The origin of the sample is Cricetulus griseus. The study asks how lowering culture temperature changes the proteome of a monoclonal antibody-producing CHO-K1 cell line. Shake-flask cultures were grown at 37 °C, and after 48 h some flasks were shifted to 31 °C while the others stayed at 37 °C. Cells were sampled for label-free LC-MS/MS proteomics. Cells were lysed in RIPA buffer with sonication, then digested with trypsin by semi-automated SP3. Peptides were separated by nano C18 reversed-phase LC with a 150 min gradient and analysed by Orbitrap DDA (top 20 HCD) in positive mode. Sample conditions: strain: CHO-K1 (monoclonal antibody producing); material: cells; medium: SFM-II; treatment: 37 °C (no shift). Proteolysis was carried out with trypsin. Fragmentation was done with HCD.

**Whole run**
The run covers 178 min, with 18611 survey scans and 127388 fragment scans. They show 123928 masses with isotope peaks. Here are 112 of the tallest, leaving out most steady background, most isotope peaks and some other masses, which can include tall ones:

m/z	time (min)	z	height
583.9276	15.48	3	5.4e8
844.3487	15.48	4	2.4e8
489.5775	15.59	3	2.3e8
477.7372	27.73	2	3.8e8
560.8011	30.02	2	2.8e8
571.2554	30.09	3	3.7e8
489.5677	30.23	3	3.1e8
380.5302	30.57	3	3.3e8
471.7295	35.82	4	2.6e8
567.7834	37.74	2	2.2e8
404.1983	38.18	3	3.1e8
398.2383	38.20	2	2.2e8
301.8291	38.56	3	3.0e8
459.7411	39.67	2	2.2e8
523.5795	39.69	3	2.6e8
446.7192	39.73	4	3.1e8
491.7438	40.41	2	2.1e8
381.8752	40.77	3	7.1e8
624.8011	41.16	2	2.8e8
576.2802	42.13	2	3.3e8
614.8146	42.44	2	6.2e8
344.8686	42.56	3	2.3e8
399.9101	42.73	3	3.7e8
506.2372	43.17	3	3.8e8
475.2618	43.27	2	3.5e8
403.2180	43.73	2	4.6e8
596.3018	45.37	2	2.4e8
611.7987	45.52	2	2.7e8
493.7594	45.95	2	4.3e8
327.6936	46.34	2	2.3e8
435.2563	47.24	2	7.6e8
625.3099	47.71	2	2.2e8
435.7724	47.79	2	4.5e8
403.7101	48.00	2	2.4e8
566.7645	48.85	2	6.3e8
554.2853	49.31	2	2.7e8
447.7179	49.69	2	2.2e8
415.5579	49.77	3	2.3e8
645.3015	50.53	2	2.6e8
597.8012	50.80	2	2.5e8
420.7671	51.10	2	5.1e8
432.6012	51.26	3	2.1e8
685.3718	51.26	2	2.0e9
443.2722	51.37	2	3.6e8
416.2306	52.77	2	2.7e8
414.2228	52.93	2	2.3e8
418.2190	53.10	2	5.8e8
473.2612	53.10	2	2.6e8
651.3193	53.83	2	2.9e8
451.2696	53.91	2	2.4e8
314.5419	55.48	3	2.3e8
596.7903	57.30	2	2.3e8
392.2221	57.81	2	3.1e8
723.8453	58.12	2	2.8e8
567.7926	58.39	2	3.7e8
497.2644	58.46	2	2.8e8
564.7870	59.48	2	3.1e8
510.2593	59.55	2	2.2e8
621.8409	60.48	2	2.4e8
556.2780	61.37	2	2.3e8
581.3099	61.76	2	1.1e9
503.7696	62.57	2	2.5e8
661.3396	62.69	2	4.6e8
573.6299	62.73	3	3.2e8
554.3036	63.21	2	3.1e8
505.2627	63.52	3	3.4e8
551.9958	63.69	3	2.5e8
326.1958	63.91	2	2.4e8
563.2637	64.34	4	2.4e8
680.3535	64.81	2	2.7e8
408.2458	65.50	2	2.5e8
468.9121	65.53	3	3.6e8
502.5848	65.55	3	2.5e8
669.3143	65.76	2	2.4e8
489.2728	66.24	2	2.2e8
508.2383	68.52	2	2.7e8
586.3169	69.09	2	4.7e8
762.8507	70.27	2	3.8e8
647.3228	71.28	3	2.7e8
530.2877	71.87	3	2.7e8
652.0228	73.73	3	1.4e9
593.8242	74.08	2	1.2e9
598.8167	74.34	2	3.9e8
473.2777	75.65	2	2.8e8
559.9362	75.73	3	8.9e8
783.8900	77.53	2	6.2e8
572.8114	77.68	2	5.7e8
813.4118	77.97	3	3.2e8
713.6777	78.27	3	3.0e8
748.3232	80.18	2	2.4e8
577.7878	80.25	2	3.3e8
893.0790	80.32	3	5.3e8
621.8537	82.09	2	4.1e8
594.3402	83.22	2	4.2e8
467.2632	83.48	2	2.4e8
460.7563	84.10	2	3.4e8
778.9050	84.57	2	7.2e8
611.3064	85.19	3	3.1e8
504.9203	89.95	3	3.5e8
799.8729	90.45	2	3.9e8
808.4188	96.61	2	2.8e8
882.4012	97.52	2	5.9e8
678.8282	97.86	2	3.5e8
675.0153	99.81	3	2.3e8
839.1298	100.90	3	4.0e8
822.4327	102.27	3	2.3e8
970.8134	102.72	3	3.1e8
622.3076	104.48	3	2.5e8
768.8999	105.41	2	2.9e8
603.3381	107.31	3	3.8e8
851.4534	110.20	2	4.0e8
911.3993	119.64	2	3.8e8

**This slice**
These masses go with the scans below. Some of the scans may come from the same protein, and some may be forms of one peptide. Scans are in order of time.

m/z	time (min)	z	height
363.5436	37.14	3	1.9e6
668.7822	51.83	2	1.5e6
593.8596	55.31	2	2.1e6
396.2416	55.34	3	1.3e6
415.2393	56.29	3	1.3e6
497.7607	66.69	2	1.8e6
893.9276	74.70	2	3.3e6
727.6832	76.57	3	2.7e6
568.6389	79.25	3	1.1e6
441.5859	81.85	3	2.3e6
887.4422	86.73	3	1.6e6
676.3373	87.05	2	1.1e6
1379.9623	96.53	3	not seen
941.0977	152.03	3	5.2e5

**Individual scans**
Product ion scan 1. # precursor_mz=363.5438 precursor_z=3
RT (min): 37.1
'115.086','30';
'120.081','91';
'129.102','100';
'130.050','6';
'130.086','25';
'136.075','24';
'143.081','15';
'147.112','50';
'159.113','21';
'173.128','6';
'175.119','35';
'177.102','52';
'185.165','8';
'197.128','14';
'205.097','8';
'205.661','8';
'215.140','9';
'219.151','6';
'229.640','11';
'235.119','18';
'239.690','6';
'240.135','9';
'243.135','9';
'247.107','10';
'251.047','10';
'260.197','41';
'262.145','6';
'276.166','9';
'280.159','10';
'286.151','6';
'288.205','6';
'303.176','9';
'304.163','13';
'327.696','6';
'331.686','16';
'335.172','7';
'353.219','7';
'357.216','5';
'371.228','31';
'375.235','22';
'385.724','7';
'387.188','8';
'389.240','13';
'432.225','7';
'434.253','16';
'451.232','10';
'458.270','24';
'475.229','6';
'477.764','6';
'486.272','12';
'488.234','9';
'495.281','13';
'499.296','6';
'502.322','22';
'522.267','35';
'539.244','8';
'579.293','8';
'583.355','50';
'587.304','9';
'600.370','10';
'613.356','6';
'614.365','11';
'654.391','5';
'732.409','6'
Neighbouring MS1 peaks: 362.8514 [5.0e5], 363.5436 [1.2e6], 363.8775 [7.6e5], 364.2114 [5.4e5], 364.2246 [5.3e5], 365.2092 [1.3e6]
What each peak is:
  147.112 y1 +K
  260.197 y2 +L
  389.240 y3 +E
  502.322 y4 +L
  732.409 y6 +TE
  495.281 y8^2+ +KE
  357.216 b3 +VKE
  458.270 b4 +T
  587.304 b5 +E
  129.102 y1-H2O
  130.086 y1-NH3
  371.228 y3-H2O
  613.356 y5-H2O
  486.272 y8-H2O^2+
  488.234 internal KETE
Peptide matches:
#1 VKETELELK (prob. 99%)
Protein: Septin (Septin8, A0A8C2QM82)

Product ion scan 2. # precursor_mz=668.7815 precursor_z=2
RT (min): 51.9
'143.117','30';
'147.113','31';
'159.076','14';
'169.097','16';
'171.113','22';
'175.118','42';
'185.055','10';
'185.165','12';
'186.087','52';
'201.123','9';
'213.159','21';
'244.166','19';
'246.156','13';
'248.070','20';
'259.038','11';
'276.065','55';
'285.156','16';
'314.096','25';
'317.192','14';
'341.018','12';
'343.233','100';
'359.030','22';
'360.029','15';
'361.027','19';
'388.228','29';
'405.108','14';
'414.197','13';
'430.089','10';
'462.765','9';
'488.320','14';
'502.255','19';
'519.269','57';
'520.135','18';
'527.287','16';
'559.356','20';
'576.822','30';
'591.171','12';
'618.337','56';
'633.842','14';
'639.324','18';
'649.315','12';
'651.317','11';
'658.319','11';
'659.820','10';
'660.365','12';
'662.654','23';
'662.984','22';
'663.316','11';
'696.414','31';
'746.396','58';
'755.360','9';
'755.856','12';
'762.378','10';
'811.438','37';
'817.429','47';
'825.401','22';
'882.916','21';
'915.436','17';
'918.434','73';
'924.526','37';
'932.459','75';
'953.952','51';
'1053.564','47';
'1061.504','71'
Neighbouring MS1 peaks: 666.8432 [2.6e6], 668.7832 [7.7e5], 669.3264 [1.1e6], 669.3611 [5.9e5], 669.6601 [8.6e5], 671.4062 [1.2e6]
What each peak is:
  175.118 y1 +R
  246.156 y2 +A
  317.192 y3 +A
  388.228 y4 +A
  519.269 y5 +M
  618.337 y6 +V
  746.396 y7 +Q
  817.429 y8 +A
  932.459 y9 +D
  1061.504 y10 +E
  276.065 b2 +DC[Carbamidomethyl]
  405.108 b3 +E
  520.135 b4 +D
  591.171 b5 +A
  915.436 y9-NH3
  248.070 a2
Peptide matches:
#1 DC[Carbamidomethyl]EDAQVMAAAR (prob. 99%)
Protein: Antigen peptide transporter 2 (I79_013187, G3HQT1)
Likely interfering peptide: ANVELDHATLVR, charge 2, m/z 669.36; its peaks: b2 186.087, b3 285.156, b4 414.197, y4 488.320, y5 559.356, y6 696.414, y7 811.438, y8 924.526, y9 1053.564

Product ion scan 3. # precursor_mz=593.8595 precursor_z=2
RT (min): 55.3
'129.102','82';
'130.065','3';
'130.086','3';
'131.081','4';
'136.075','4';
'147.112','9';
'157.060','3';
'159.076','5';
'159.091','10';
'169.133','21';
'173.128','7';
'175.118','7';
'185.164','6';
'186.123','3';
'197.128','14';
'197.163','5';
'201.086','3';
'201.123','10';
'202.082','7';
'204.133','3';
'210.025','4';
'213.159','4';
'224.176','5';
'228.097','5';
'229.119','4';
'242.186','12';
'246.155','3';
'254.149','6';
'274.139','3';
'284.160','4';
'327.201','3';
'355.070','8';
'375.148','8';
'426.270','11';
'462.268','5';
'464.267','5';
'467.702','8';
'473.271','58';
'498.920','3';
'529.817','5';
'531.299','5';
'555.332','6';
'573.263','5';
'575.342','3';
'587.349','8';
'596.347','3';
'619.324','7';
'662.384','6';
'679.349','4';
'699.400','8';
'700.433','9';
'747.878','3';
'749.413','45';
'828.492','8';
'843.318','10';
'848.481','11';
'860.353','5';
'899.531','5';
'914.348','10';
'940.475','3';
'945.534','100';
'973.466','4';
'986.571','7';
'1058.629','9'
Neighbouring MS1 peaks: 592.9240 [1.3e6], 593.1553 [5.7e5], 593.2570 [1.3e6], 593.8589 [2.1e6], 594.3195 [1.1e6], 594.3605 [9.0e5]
What each peak is:
  175.118 y1 +R
  462.268 y4 +SIS
  575.342 y5 +L
  662.384 y6 +S
  749.413 y7 +S
  848.481 y8 +V
  945.534 y9 +P
  473.271 y9^2+
  1058.629 y10 +L
  529.817 y10^2+
  242.186 b2 +KL
  464.267 y9-H2O^2+
  224.176 b2-H2O
  169.133 internal PV-CO
  173.128 internal SL-CO
  197.128 internal PV
  201.123 internal SL
  274.139 internal VSS
  284.160 internal PVS
Peptide matches:
#1 KLPVSSLSISR (prob. 99%)
Protein: Small ribosomal subunit protein mS27 (Mrps27, G3HIT8)

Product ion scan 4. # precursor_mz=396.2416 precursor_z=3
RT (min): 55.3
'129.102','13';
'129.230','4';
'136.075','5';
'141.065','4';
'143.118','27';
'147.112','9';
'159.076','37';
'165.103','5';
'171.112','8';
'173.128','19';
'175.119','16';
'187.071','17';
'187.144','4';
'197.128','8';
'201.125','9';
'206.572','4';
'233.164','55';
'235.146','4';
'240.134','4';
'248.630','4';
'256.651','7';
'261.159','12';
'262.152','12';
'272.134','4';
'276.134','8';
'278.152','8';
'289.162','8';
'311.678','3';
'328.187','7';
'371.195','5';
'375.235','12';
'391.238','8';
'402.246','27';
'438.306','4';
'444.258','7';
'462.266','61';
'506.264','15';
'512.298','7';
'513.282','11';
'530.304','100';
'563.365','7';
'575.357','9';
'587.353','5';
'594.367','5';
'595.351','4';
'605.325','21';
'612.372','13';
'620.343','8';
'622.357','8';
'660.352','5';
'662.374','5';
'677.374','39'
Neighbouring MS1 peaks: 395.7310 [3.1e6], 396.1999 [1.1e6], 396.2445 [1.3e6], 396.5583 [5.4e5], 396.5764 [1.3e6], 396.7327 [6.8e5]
The same neutral mass as scan 3, in a different charge state and at about the same time. Shared peaks include that scan's y1, y4 and y6.
What each peak is:
  175.119 y1 +R
  262.152 y2 +S
  375.235 y3 +I
  462.266 y4 +S
  575.357 y5 +L
  662.374 y6 +S
  438.306 b4
  612.372 b6 +SS
  444.258 y4-H2O
  594.367 b6-H2O
  595.351 b6-NH3
  371.195 internal PVSS
Peptide matches:
#1 KLPVSSLSISR (prob. 99%)
Protein: Small ribosomal subunit protein mS27 (Mrps27, G3HIT8)

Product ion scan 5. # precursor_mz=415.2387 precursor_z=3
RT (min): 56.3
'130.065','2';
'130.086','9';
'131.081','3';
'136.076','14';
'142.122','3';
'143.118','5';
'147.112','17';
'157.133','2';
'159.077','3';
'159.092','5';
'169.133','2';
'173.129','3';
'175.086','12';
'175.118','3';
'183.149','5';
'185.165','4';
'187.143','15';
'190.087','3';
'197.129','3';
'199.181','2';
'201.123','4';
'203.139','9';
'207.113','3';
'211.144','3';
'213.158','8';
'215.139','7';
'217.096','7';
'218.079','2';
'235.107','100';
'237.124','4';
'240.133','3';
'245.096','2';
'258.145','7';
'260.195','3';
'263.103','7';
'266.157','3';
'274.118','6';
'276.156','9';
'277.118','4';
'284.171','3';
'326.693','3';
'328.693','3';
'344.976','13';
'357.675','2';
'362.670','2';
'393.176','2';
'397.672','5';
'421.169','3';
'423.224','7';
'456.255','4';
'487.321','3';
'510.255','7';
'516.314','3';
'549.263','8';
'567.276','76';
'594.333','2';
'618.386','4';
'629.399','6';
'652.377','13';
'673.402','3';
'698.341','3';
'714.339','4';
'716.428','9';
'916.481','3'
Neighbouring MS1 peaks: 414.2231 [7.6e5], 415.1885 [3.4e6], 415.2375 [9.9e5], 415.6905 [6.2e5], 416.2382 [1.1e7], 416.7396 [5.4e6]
What each peak is:
  147.112 y1 +K
  284.171 y2 +H
  456.255 y4 +TA
  652.377 y6 +PV
  326.693 y6^2+
  916.481 y8 +TY
  215.139 b2 +LT
  130.086 y1-NH3
  197.129 b2-H2O
  187.143 a2
  136.076 imm(Y)
Peptide matches:
#1 LTITYPVTAHK (prob. 99%)
Protein: DNA-directed RNA polymerase subunit (Polr1a, A0A9J7GIK1)

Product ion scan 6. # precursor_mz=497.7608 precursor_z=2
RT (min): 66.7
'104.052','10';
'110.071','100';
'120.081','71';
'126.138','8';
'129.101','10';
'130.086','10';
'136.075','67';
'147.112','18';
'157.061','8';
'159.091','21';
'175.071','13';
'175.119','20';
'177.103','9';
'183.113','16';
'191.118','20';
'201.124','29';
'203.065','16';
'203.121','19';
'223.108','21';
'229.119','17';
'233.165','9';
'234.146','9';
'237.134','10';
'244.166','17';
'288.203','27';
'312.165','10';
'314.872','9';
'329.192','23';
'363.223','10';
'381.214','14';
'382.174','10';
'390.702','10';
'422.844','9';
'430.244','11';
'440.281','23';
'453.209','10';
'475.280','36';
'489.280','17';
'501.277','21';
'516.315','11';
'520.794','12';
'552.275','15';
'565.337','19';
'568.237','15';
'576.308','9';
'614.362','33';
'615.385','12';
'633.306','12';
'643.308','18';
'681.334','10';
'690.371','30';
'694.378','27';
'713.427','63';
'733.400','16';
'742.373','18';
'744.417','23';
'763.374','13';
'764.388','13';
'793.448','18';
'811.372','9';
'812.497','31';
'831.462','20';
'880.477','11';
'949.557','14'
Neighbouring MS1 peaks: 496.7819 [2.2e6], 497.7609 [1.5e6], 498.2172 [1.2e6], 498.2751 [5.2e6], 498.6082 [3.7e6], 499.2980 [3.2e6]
What each peak is:
  175.119 y1 +R
  288.203 y2 +L
  516.315 y4 +LD
  615.385 y5 +V
  744.417 y6 +E
  831.462 y7 +S
  223.108 a2
  136.075 imm(Y)
Peptide matches:
#1 YSEVLDLR (prob. 99%)
Protein: DNA-directed RNA polymerase subunit (Polr1a, A0A9J7GIK1)
Likely interfering peptide: LDDTVHVVIATPGR, charge 3, m/z 498.27; its peaks: b2 229.119, y3 329.192, y4 430.244, y5 501.277, y6 614.362, y7 713.427, y8 812.497, y9 949.557

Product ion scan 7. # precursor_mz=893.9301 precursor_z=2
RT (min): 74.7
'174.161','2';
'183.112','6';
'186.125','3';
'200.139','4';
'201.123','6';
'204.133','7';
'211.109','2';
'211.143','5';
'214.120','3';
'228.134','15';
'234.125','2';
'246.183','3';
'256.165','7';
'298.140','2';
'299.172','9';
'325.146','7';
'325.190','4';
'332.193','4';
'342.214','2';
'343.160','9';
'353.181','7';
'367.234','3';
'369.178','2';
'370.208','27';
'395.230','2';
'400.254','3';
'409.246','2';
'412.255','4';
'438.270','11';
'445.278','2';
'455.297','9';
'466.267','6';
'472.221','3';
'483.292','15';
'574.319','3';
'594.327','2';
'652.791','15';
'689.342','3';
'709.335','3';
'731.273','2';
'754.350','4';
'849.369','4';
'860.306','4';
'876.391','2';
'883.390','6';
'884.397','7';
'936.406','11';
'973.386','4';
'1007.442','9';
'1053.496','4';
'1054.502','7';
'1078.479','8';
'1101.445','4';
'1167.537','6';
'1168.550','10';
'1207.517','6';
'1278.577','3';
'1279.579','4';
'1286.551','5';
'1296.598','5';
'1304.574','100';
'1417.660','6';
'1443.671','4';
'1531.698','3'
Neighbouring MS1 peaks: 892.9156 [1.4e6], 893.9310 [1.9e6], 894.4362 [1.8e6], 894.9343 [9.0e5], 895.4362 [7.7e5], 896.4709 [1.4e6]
What each peak is:
  204.133 y2 +GK
  332.193 y3 +Q
  445.278 y4 +I
  574.319 y5 +E
  689.342 y6 +D
  849.369 y7 +C[Carbamidomethyl]
  936.406 y8 +S
  1007.442 y9 +A
  1078.479 y10 +A
  1207.517 y11 +E
  1304.574 y12 +P
  652.791 y12^2+
  1417.660 y13 +L
  709.335 y13^2+
  1531.698 y14 +N
  256.165 b3 +AAL
  370.208 b4 +N
  483.292 b5 +L
  186.125 y2-H2O
  1286.551 y12-H2O
  353.181 b4-NH3
  466.267 b5-NH3
  342.214 a4
  455.297 a5
  200.139 internal LN-CO
  211.143 internal LP
  228.134 internal LN
  298.140 internal PEA
  299.172 internal ALN
  369.178 internal PEAA
  412.255 internal ALNL
  438.270 internal LNLP
Peptide matches:
#1 AALNLPEAASC[Carbamidomethyl]DEIQGK (prob. 99%)
Protein: DNA-directed RNA polymerase subunit (Polr1a, A0A9J7GIK1)

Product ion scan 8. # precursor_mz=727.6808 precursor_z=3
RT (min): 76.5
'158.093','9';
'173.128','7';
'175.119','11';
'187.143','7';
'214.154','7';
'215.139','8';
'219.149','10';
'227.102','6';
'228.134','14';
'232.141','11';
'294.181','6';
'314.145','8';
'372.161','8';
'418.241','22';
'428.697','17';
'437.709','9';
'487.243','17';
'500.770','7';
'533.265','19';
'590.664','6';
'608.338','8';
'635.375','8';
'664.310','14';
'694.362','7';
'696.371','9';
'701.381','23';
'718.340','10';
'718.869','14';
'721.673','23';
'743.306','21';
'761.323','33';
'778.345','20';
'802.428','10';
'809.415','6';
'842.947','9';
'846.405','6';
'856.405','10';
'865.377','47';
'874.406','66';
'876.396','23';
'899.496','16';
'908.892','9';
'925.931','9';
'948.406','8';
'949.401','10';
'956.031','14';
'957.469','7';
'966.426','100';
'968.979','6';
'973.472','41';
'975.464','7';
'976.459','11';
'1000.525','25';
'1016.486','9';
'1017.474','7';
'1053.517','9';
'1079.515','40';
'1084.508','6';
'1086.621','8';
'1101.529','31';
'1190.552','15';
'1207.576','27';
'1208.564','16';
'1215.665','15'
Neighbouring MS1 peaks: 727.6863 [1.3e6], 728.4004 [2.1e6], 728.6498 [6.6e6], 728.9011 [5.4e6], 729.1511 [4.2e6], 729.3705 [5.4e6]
What each peak is:
  175.119 y1 +R
  232.141 y2 +G
  418.241 y4 +SV
  533.265 y5 +D
  664.310 y6 +M
  778.345 y7 +N
  865.377 y8 +S
  966.426 y9 +T
  1079.515 y10 +I
  1207.576 y11 +Q
  761.323 b7
  874.406 b8 +L
  437.709 b8^2+
  973.472 b9 +V
  487.243 b9^2+
  1101.529 b10 +Q
  158.093 y1-NH3
  948.406 y9-H2O
  949.401 y9-NH3
  1190.552 y11-NH3
  1017.474 y19-H2O^2+
  743.306 b7-H2O
  372.161 b7-H2O^2+
  856.405 b8-H2O
  428.697 b8-H2O^2+
  1084.508 b10-NH3
  721.673 precursor-NH3^3+
  187.143 internal TL-CO
  215.139 internal TL
  228.134 internal VQ
Peptide matches:
#1 KAC[Carbamidomethyl]NDATLVQITSNMDSVGR with an M+1 precursor (prob. 90%)
Protein: Guanine nucleotide binding protein (G protein), beta 4 (Gnb4, A0A8C2N0L3)

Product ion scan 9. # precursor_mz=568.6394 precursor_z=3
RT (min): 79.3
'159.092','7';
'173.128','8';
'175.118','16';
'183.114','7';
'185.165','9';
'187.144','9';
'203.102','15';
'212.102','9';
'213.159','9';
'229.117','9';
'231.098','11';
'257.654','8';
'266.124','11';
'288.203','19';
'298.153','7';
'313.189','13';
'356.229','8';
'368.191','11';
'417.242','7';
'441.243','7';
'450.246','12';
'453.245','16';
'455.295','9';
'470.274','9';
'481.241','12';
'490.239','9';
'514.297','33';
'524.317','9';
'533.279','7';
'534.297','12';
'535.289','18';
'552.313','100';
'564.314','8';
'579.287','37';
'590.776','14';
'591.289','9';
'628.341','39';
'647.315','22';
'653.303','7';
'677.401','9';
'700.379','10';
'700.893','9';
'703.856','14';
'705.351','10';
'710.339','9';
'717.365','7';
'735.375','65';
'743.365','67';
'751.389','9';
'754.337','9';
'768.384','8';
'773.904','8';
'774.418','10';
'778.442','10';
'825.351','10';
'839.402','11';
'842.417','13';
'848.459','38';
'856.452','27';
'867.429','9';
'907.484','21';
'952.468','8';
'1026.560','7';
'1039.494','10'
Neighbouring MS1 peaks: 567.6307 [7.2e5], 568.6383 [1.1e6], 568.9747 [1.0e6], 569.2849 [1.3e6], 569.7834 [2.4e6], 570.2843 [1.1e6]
What each peak is:
  175.118 y1 +R
  288.203 y2 +L
  417.242 y3 +E
  514.297 y4 +P
  257.654 y4^2+
  628.341 y5 +N
  743.365 y6 +D
  856.452 y7 +L
  1026.560 y9 +GL
  266.124 b2 +HQ
  450.246 b4 +LA
  579.287 b5 +E
  735.375 b7 +VG
  368.191 b7^2+
  848.459 b8 +L
  717.365 b7-H2O
  212.102 internal NP
  229.117 internal EV
  313.189 internal QLA
Peptide matches:
#1 HQLAEVGLLDNPELR (prob. 99%)
Protein: F-box only protein 22 (Fbxo22, G3H0C8)

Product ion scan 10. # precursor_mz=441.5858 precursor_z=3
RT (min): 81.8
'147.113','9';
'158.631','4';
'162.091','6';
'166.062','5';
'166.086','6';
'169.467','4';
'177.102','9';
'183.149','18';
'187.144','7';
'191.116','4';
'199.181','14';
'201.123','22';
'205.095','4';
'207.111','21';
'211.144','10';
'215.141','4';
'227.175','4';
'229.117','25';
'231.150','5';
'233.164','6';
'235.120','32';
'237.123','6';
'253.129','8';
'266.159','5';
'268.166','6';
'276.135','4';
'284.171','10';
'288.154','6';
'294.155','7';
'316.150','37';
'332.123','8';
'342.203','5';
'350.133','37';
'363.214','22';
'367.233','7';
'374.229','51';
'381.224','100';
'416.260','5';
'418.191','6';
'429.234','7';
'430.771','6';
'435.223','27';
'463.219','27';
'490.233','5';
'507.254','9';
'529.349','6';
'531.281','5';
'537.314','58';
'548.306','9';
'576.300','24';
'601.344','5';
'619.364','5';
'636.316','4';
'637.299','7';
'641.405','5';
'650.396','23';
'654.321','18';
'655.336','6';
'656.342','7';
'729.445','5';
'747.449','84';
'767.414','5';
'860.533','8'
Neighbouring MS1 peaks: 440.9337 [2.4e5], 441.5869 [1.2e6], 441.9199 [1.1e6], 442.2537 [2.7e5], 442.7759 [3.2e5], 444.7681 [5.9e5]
What each peak is:
  147.113 y1 +K
  284.171 y2 +H
  381.224 y3 +P
  191.116 y3^2+
  537.314 y5 +GV
  650.396 y6 +L
  747.449 y7 +P
  374.229 y7^2+
  860.533 y8 +L
  430.771 y8^2+
  350.133 b3 +FSD
  463.219 b4 +I
  576.300 b5 +L
  266.159 y2-H2O
  363.214 y3-H2O
  332.123 b3-H2O
  207.111 a2
  435.223 a4
  548.306 a5
  183.149 internal LP-CO
  199.181 internal IL-CO
  201.123 internal DI-CO
  211.144 internal LP
  227.175 internal IL
  229.117 internal DI
  235.120 internal PH
  268.166 internal PLG
  316.150 internal SDI
  342.203 internal DIL
  367.233 internal PLGV
  429.234 internal SDIL
  601.344 internal PLGVPH
Peptide matches:
#1 FSDILPLGVPHK (prob. 95%)
Protein: Cytochrome P450 (LOC100750508, G3I0F2)

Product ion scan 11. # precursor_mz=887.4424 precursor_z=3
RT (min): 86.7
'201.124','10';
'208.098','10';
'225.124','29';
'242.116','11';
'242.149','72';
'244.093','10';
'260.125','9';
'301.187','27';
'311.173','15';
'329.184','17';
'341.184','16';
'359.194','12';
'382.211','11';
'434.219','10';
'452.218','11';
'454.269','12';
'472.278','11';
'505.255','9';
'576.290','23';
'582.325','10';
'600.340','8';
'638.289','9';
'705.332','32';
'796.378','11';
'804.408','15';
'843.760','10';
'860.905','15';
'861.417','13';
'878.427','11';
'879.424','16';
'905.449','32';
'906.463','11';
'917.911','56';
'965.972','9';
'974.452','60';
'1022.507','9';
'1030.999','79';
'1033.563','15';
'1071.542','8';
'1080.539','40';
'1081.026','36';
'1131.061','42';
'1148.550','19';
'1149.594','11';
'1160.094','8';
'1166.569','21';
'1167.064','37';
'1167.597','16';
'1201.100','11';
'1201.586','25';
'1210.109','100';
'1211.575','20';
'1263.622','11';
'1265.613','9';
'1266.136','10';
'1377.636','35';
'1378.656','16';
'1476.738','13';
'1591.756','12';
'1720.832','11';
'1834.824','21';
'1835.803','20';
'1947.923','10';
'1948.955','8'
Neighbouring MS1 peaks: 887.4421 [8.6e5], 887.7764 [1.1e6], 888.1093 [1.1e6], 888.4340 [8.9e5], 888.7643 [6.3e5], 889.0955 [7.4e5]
What each peak is:
  434.219 y3 +MQR
  505.255 y4 +A
  576.290 y5 +A
  705.332 y6 +E
  804.408 y7 +V
  905.449 y8 +T
  1033.563 y9 +K
  1263.622 y11 +DD
  1377.636 y12 +N
  1476.738 y13 +V
  1591.756 y14 +D
  796.378 y14^2+
  860.905 y15^2+ +E
  1834.824 y16 +N
  917.911 y16^2+
  1947.923 y17 +L
  974.452 y17^2+
  1030.999 y18^2+ +L
  1080.539 y19^2+ +V
  1131.061 y20^2+ +T
  1166.569 y21^2+ +A
  1210.109 y22^2+ +S
  242.149 b2 +IQ
  329.184 b3 +S
  600.340 b6 +ATV
  878.427 b16^2+
  1071.542 y19-H2O^2+
  1201.100 y22-H2O^2+
  1201.586 y22-NH3^2+
  1265.613 y23-NH3^2+
  225.124 b2-NH3
  311.173 b3-H2O
  382.211 b4-H2O
  582.325 b6-H2O
  1167.597 b11-NH3
  301.187 a3
  201.124 internal TV
  242.116 internal SAT-H2O
  244.093 internal NE
  260.125 internal SAT
  359.194 internal SATV
  1167.064 y21^2+ isotope
Peptide matches:
#1 IQSATVLLNEDVNDDKTVEAAMQR (prob. 99%)
Protein: F-box only protein 22 (Fbxo22, G3H0C8)

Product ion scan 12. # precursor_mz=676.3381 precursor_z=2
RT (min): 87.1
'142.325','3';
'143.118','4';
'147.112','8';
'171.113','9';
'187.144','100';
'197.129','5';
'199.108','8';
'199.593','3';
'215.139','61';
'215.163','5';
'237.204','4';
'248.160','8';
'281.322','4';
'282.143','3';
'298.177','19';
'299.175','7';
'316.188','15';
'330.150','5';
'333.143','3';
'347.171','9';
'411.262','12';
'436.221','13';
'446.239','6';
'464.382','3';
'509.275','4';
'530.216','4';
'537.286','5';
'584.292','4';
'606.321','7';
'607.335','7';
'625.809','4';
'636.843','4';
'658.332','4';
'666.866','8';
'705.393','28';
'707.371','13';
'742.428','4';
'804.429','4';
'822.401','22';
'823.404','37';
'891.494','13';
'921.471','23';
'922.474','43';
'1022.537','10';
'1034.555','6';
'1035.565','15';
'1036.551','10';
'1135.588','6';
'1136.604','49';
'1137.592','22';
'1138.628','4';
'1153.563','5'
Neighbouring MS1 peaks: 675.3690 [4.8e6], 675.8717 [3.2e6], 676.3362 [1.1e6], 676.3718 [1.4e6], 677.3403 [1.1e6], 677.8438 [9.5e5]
What each peak is:
  147.112 y1 +K
  248.160 y2 +T
  509.275 y4 +FN
  705.393 y6 +PV
  891.494 y8 +SV
  1022.537 y9 +M
  1153.563 y10 +M
  625.809 y11^2+ +P
  199.108 b2 +TP
  330.150 b3 +M
  530.216 b5-H2O
  171.113 a2
Peptide matches:
#1 TPMMSVPVFNTK (prob. 99%)
Protein: DNA-directed RNA polymerase subunit (Polr1a, A0A9J7GIK1)
Likely interfering peptide: TLTIVDTGIGMTK, charge 2, m/z 675.37; its peaks: b2 215.139, b3 316.188, y4 436.221, y7 707.371, y8 822.401, y9 921.471, y10 1034.555

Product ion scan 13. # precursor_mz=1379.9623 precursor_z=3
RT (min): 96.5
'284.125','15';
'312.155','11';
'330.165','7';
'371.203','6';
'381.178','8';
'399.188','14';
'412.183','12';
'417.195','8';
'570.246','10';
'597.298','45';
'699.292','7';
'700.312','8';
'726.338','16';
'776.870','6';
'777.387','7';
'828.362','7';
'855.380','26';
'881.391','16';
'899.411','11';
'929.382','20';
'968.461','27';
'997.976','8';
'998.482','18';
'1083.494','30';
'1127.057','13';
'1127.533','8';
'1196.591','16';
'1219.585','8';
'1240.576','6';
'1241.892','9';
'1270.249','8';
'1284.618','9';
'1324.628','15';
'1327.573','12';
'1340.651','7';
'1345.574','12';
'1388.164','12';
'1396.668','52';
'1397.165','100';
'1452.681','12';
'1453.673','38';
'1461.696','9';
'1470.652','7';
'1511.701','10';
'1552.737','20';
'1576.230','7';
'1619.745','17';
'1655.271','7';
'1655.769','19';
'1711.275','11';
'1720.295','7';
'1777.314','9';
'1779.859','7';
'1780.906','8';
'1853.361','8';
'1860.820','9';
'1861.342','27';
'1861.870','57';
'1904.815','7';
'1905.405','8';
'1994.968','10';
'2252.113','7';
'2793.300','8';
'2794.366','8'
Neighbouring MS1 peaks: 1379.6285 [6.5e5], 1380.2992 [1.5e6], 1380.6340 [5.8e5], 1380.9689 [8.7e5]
What each peak is:
  371.203 y3 +HSK
  597.298 y5 +PE
  726.338 y6 +E
  855.380 y7 +E
  968.461 y8 +I
  1083.494 y9 +D
  1196.591 y10 +L
  1324.628 y11 +Q
  1453.673 y12 +E
  1552.737 y13 +V
  776.870 y13^2+
  1779.859 y15 +NL
  1994.968 y18 +GSA
  997.976 y18^2+
  2252.113 y21 +GSL
  1219.585 y23^2+ +GE
  1396.668 y26^2+ +PQE
  1511.701 y28^2+ +TE
  1576.230 y29^2+ +E
  1619.745 y30^2+ +S
  1655.271 y31^2+ +A
  1860.820 y35^2+
  330.165 b3 +EVT
  417.195 b4 +S
  700.312 b7 +PAD
  828.362 b8 +Q
  899.411 b9 +A
  1345.574 b13
  1388.164 y26-NH3^2+
  1452.681 y27-NH3^2+
  312.155 b3-H2O
  399.188 b4-H2O
  881.391 b9-H2O
  1327.573 b13-H2O
  284.125 internal PAD
  412.183 internal PADQ
  570.246 internal PADQAS
  998.482 y18^2+ isotope
  1397.165 y26^2+ isotope
  1655.769 y31^2+ isotope
Peptide matches:
#1 EVTSPADQASETEPQEGEGSLGSANLVEQLDIEEPEHSK with an M+1 precursor (prob. 90%)
Protein: Small ribosomal subunit protein mS27 (Mrps27, G3HIT8)

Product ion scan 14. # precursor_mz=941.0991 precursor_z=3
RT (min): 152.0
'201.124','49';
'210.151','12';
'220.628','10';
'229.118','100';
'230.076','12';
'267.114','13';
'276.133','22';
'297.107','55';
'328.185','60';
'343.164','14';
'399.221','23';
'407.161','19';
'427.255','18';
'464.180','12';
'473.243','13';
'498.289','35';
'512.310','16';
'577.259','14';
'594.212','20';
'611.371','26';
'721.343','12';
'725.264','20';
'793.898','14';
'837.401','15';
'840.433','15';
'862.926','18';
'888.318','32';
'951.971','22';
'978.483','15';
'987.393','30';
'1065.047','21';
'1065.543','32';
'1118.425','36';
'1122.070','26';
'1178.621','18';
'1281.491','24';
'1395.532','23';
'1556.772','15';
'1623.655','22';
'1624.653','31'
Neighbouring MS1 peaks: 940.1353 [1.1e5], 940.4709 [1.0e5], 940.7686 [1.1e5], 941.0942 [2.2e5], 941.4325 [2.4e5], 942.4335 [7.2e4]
What each peak is: nothing assigned
Peptide matches: no reliable match

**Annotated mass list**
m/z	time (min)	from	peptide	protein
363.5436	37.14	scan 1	VKETELELK	Septin8
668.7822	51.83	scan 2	DC[Carbamidomethyl]EDAQVMAAAR	Antigen peptide transporter 2 (G3HQT1)
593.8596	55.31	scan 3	KLPVSSLSISR	Mrps27
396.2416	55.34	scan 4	KLPVSSLSISR	Mrps27
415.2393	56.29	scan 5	LTITYPVTAHK	Polr1a
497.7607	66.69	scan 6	YSEVLDLR	Polr1a
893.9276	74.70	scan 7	AALNLPEAASC[Carbamidomethyl]DEIQGK	Polr1a
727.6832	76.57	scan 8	KAC[Carbamidomethyl]NDATLVQITSNMDSVGR with an M+1 precursor	Gnb4
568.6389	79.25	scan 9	HQLAEVGLLDNPELR	Fbxo22
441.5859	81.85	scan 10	FSDILPLGVPHK	Cytochrome P450 (G3I0F2)
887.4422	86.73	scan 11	IQSATVLLNEDVNDDKTVEAAMQR	Fbxo22
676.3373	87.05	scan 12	TPMMSVPVFNTK	Polr1a
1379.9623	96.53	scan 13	EVTSPADQASETEPQEGEGSLGSANLVEQLDIEEPEHSK with an M+1 precursor	Mrps27
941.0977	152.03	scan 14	no label	-

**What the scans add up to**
- Scans 3, 4 and 13: 2 peptides of Small ribosomal subunit protein mS27 (Mrps27, G3HIT8). These scans cover residues 64-74 and 289-327 of its 415 residues.
- Scans 5, 6, 7 and 12: 4 peptides of DNA-directed RNA polymerase subunit (Polr1a, A0A9J7GIK1). These scans cover residues 223-233, 836-852, 1268-1279 and 1589-1596 of its 1718 residues.
- Scans 9 and 11: 2 peptides of F-box only protein 22 (Fbxo22, G3H0C8). These scans cover residues 206-220 and 287-310 of its 405 residues.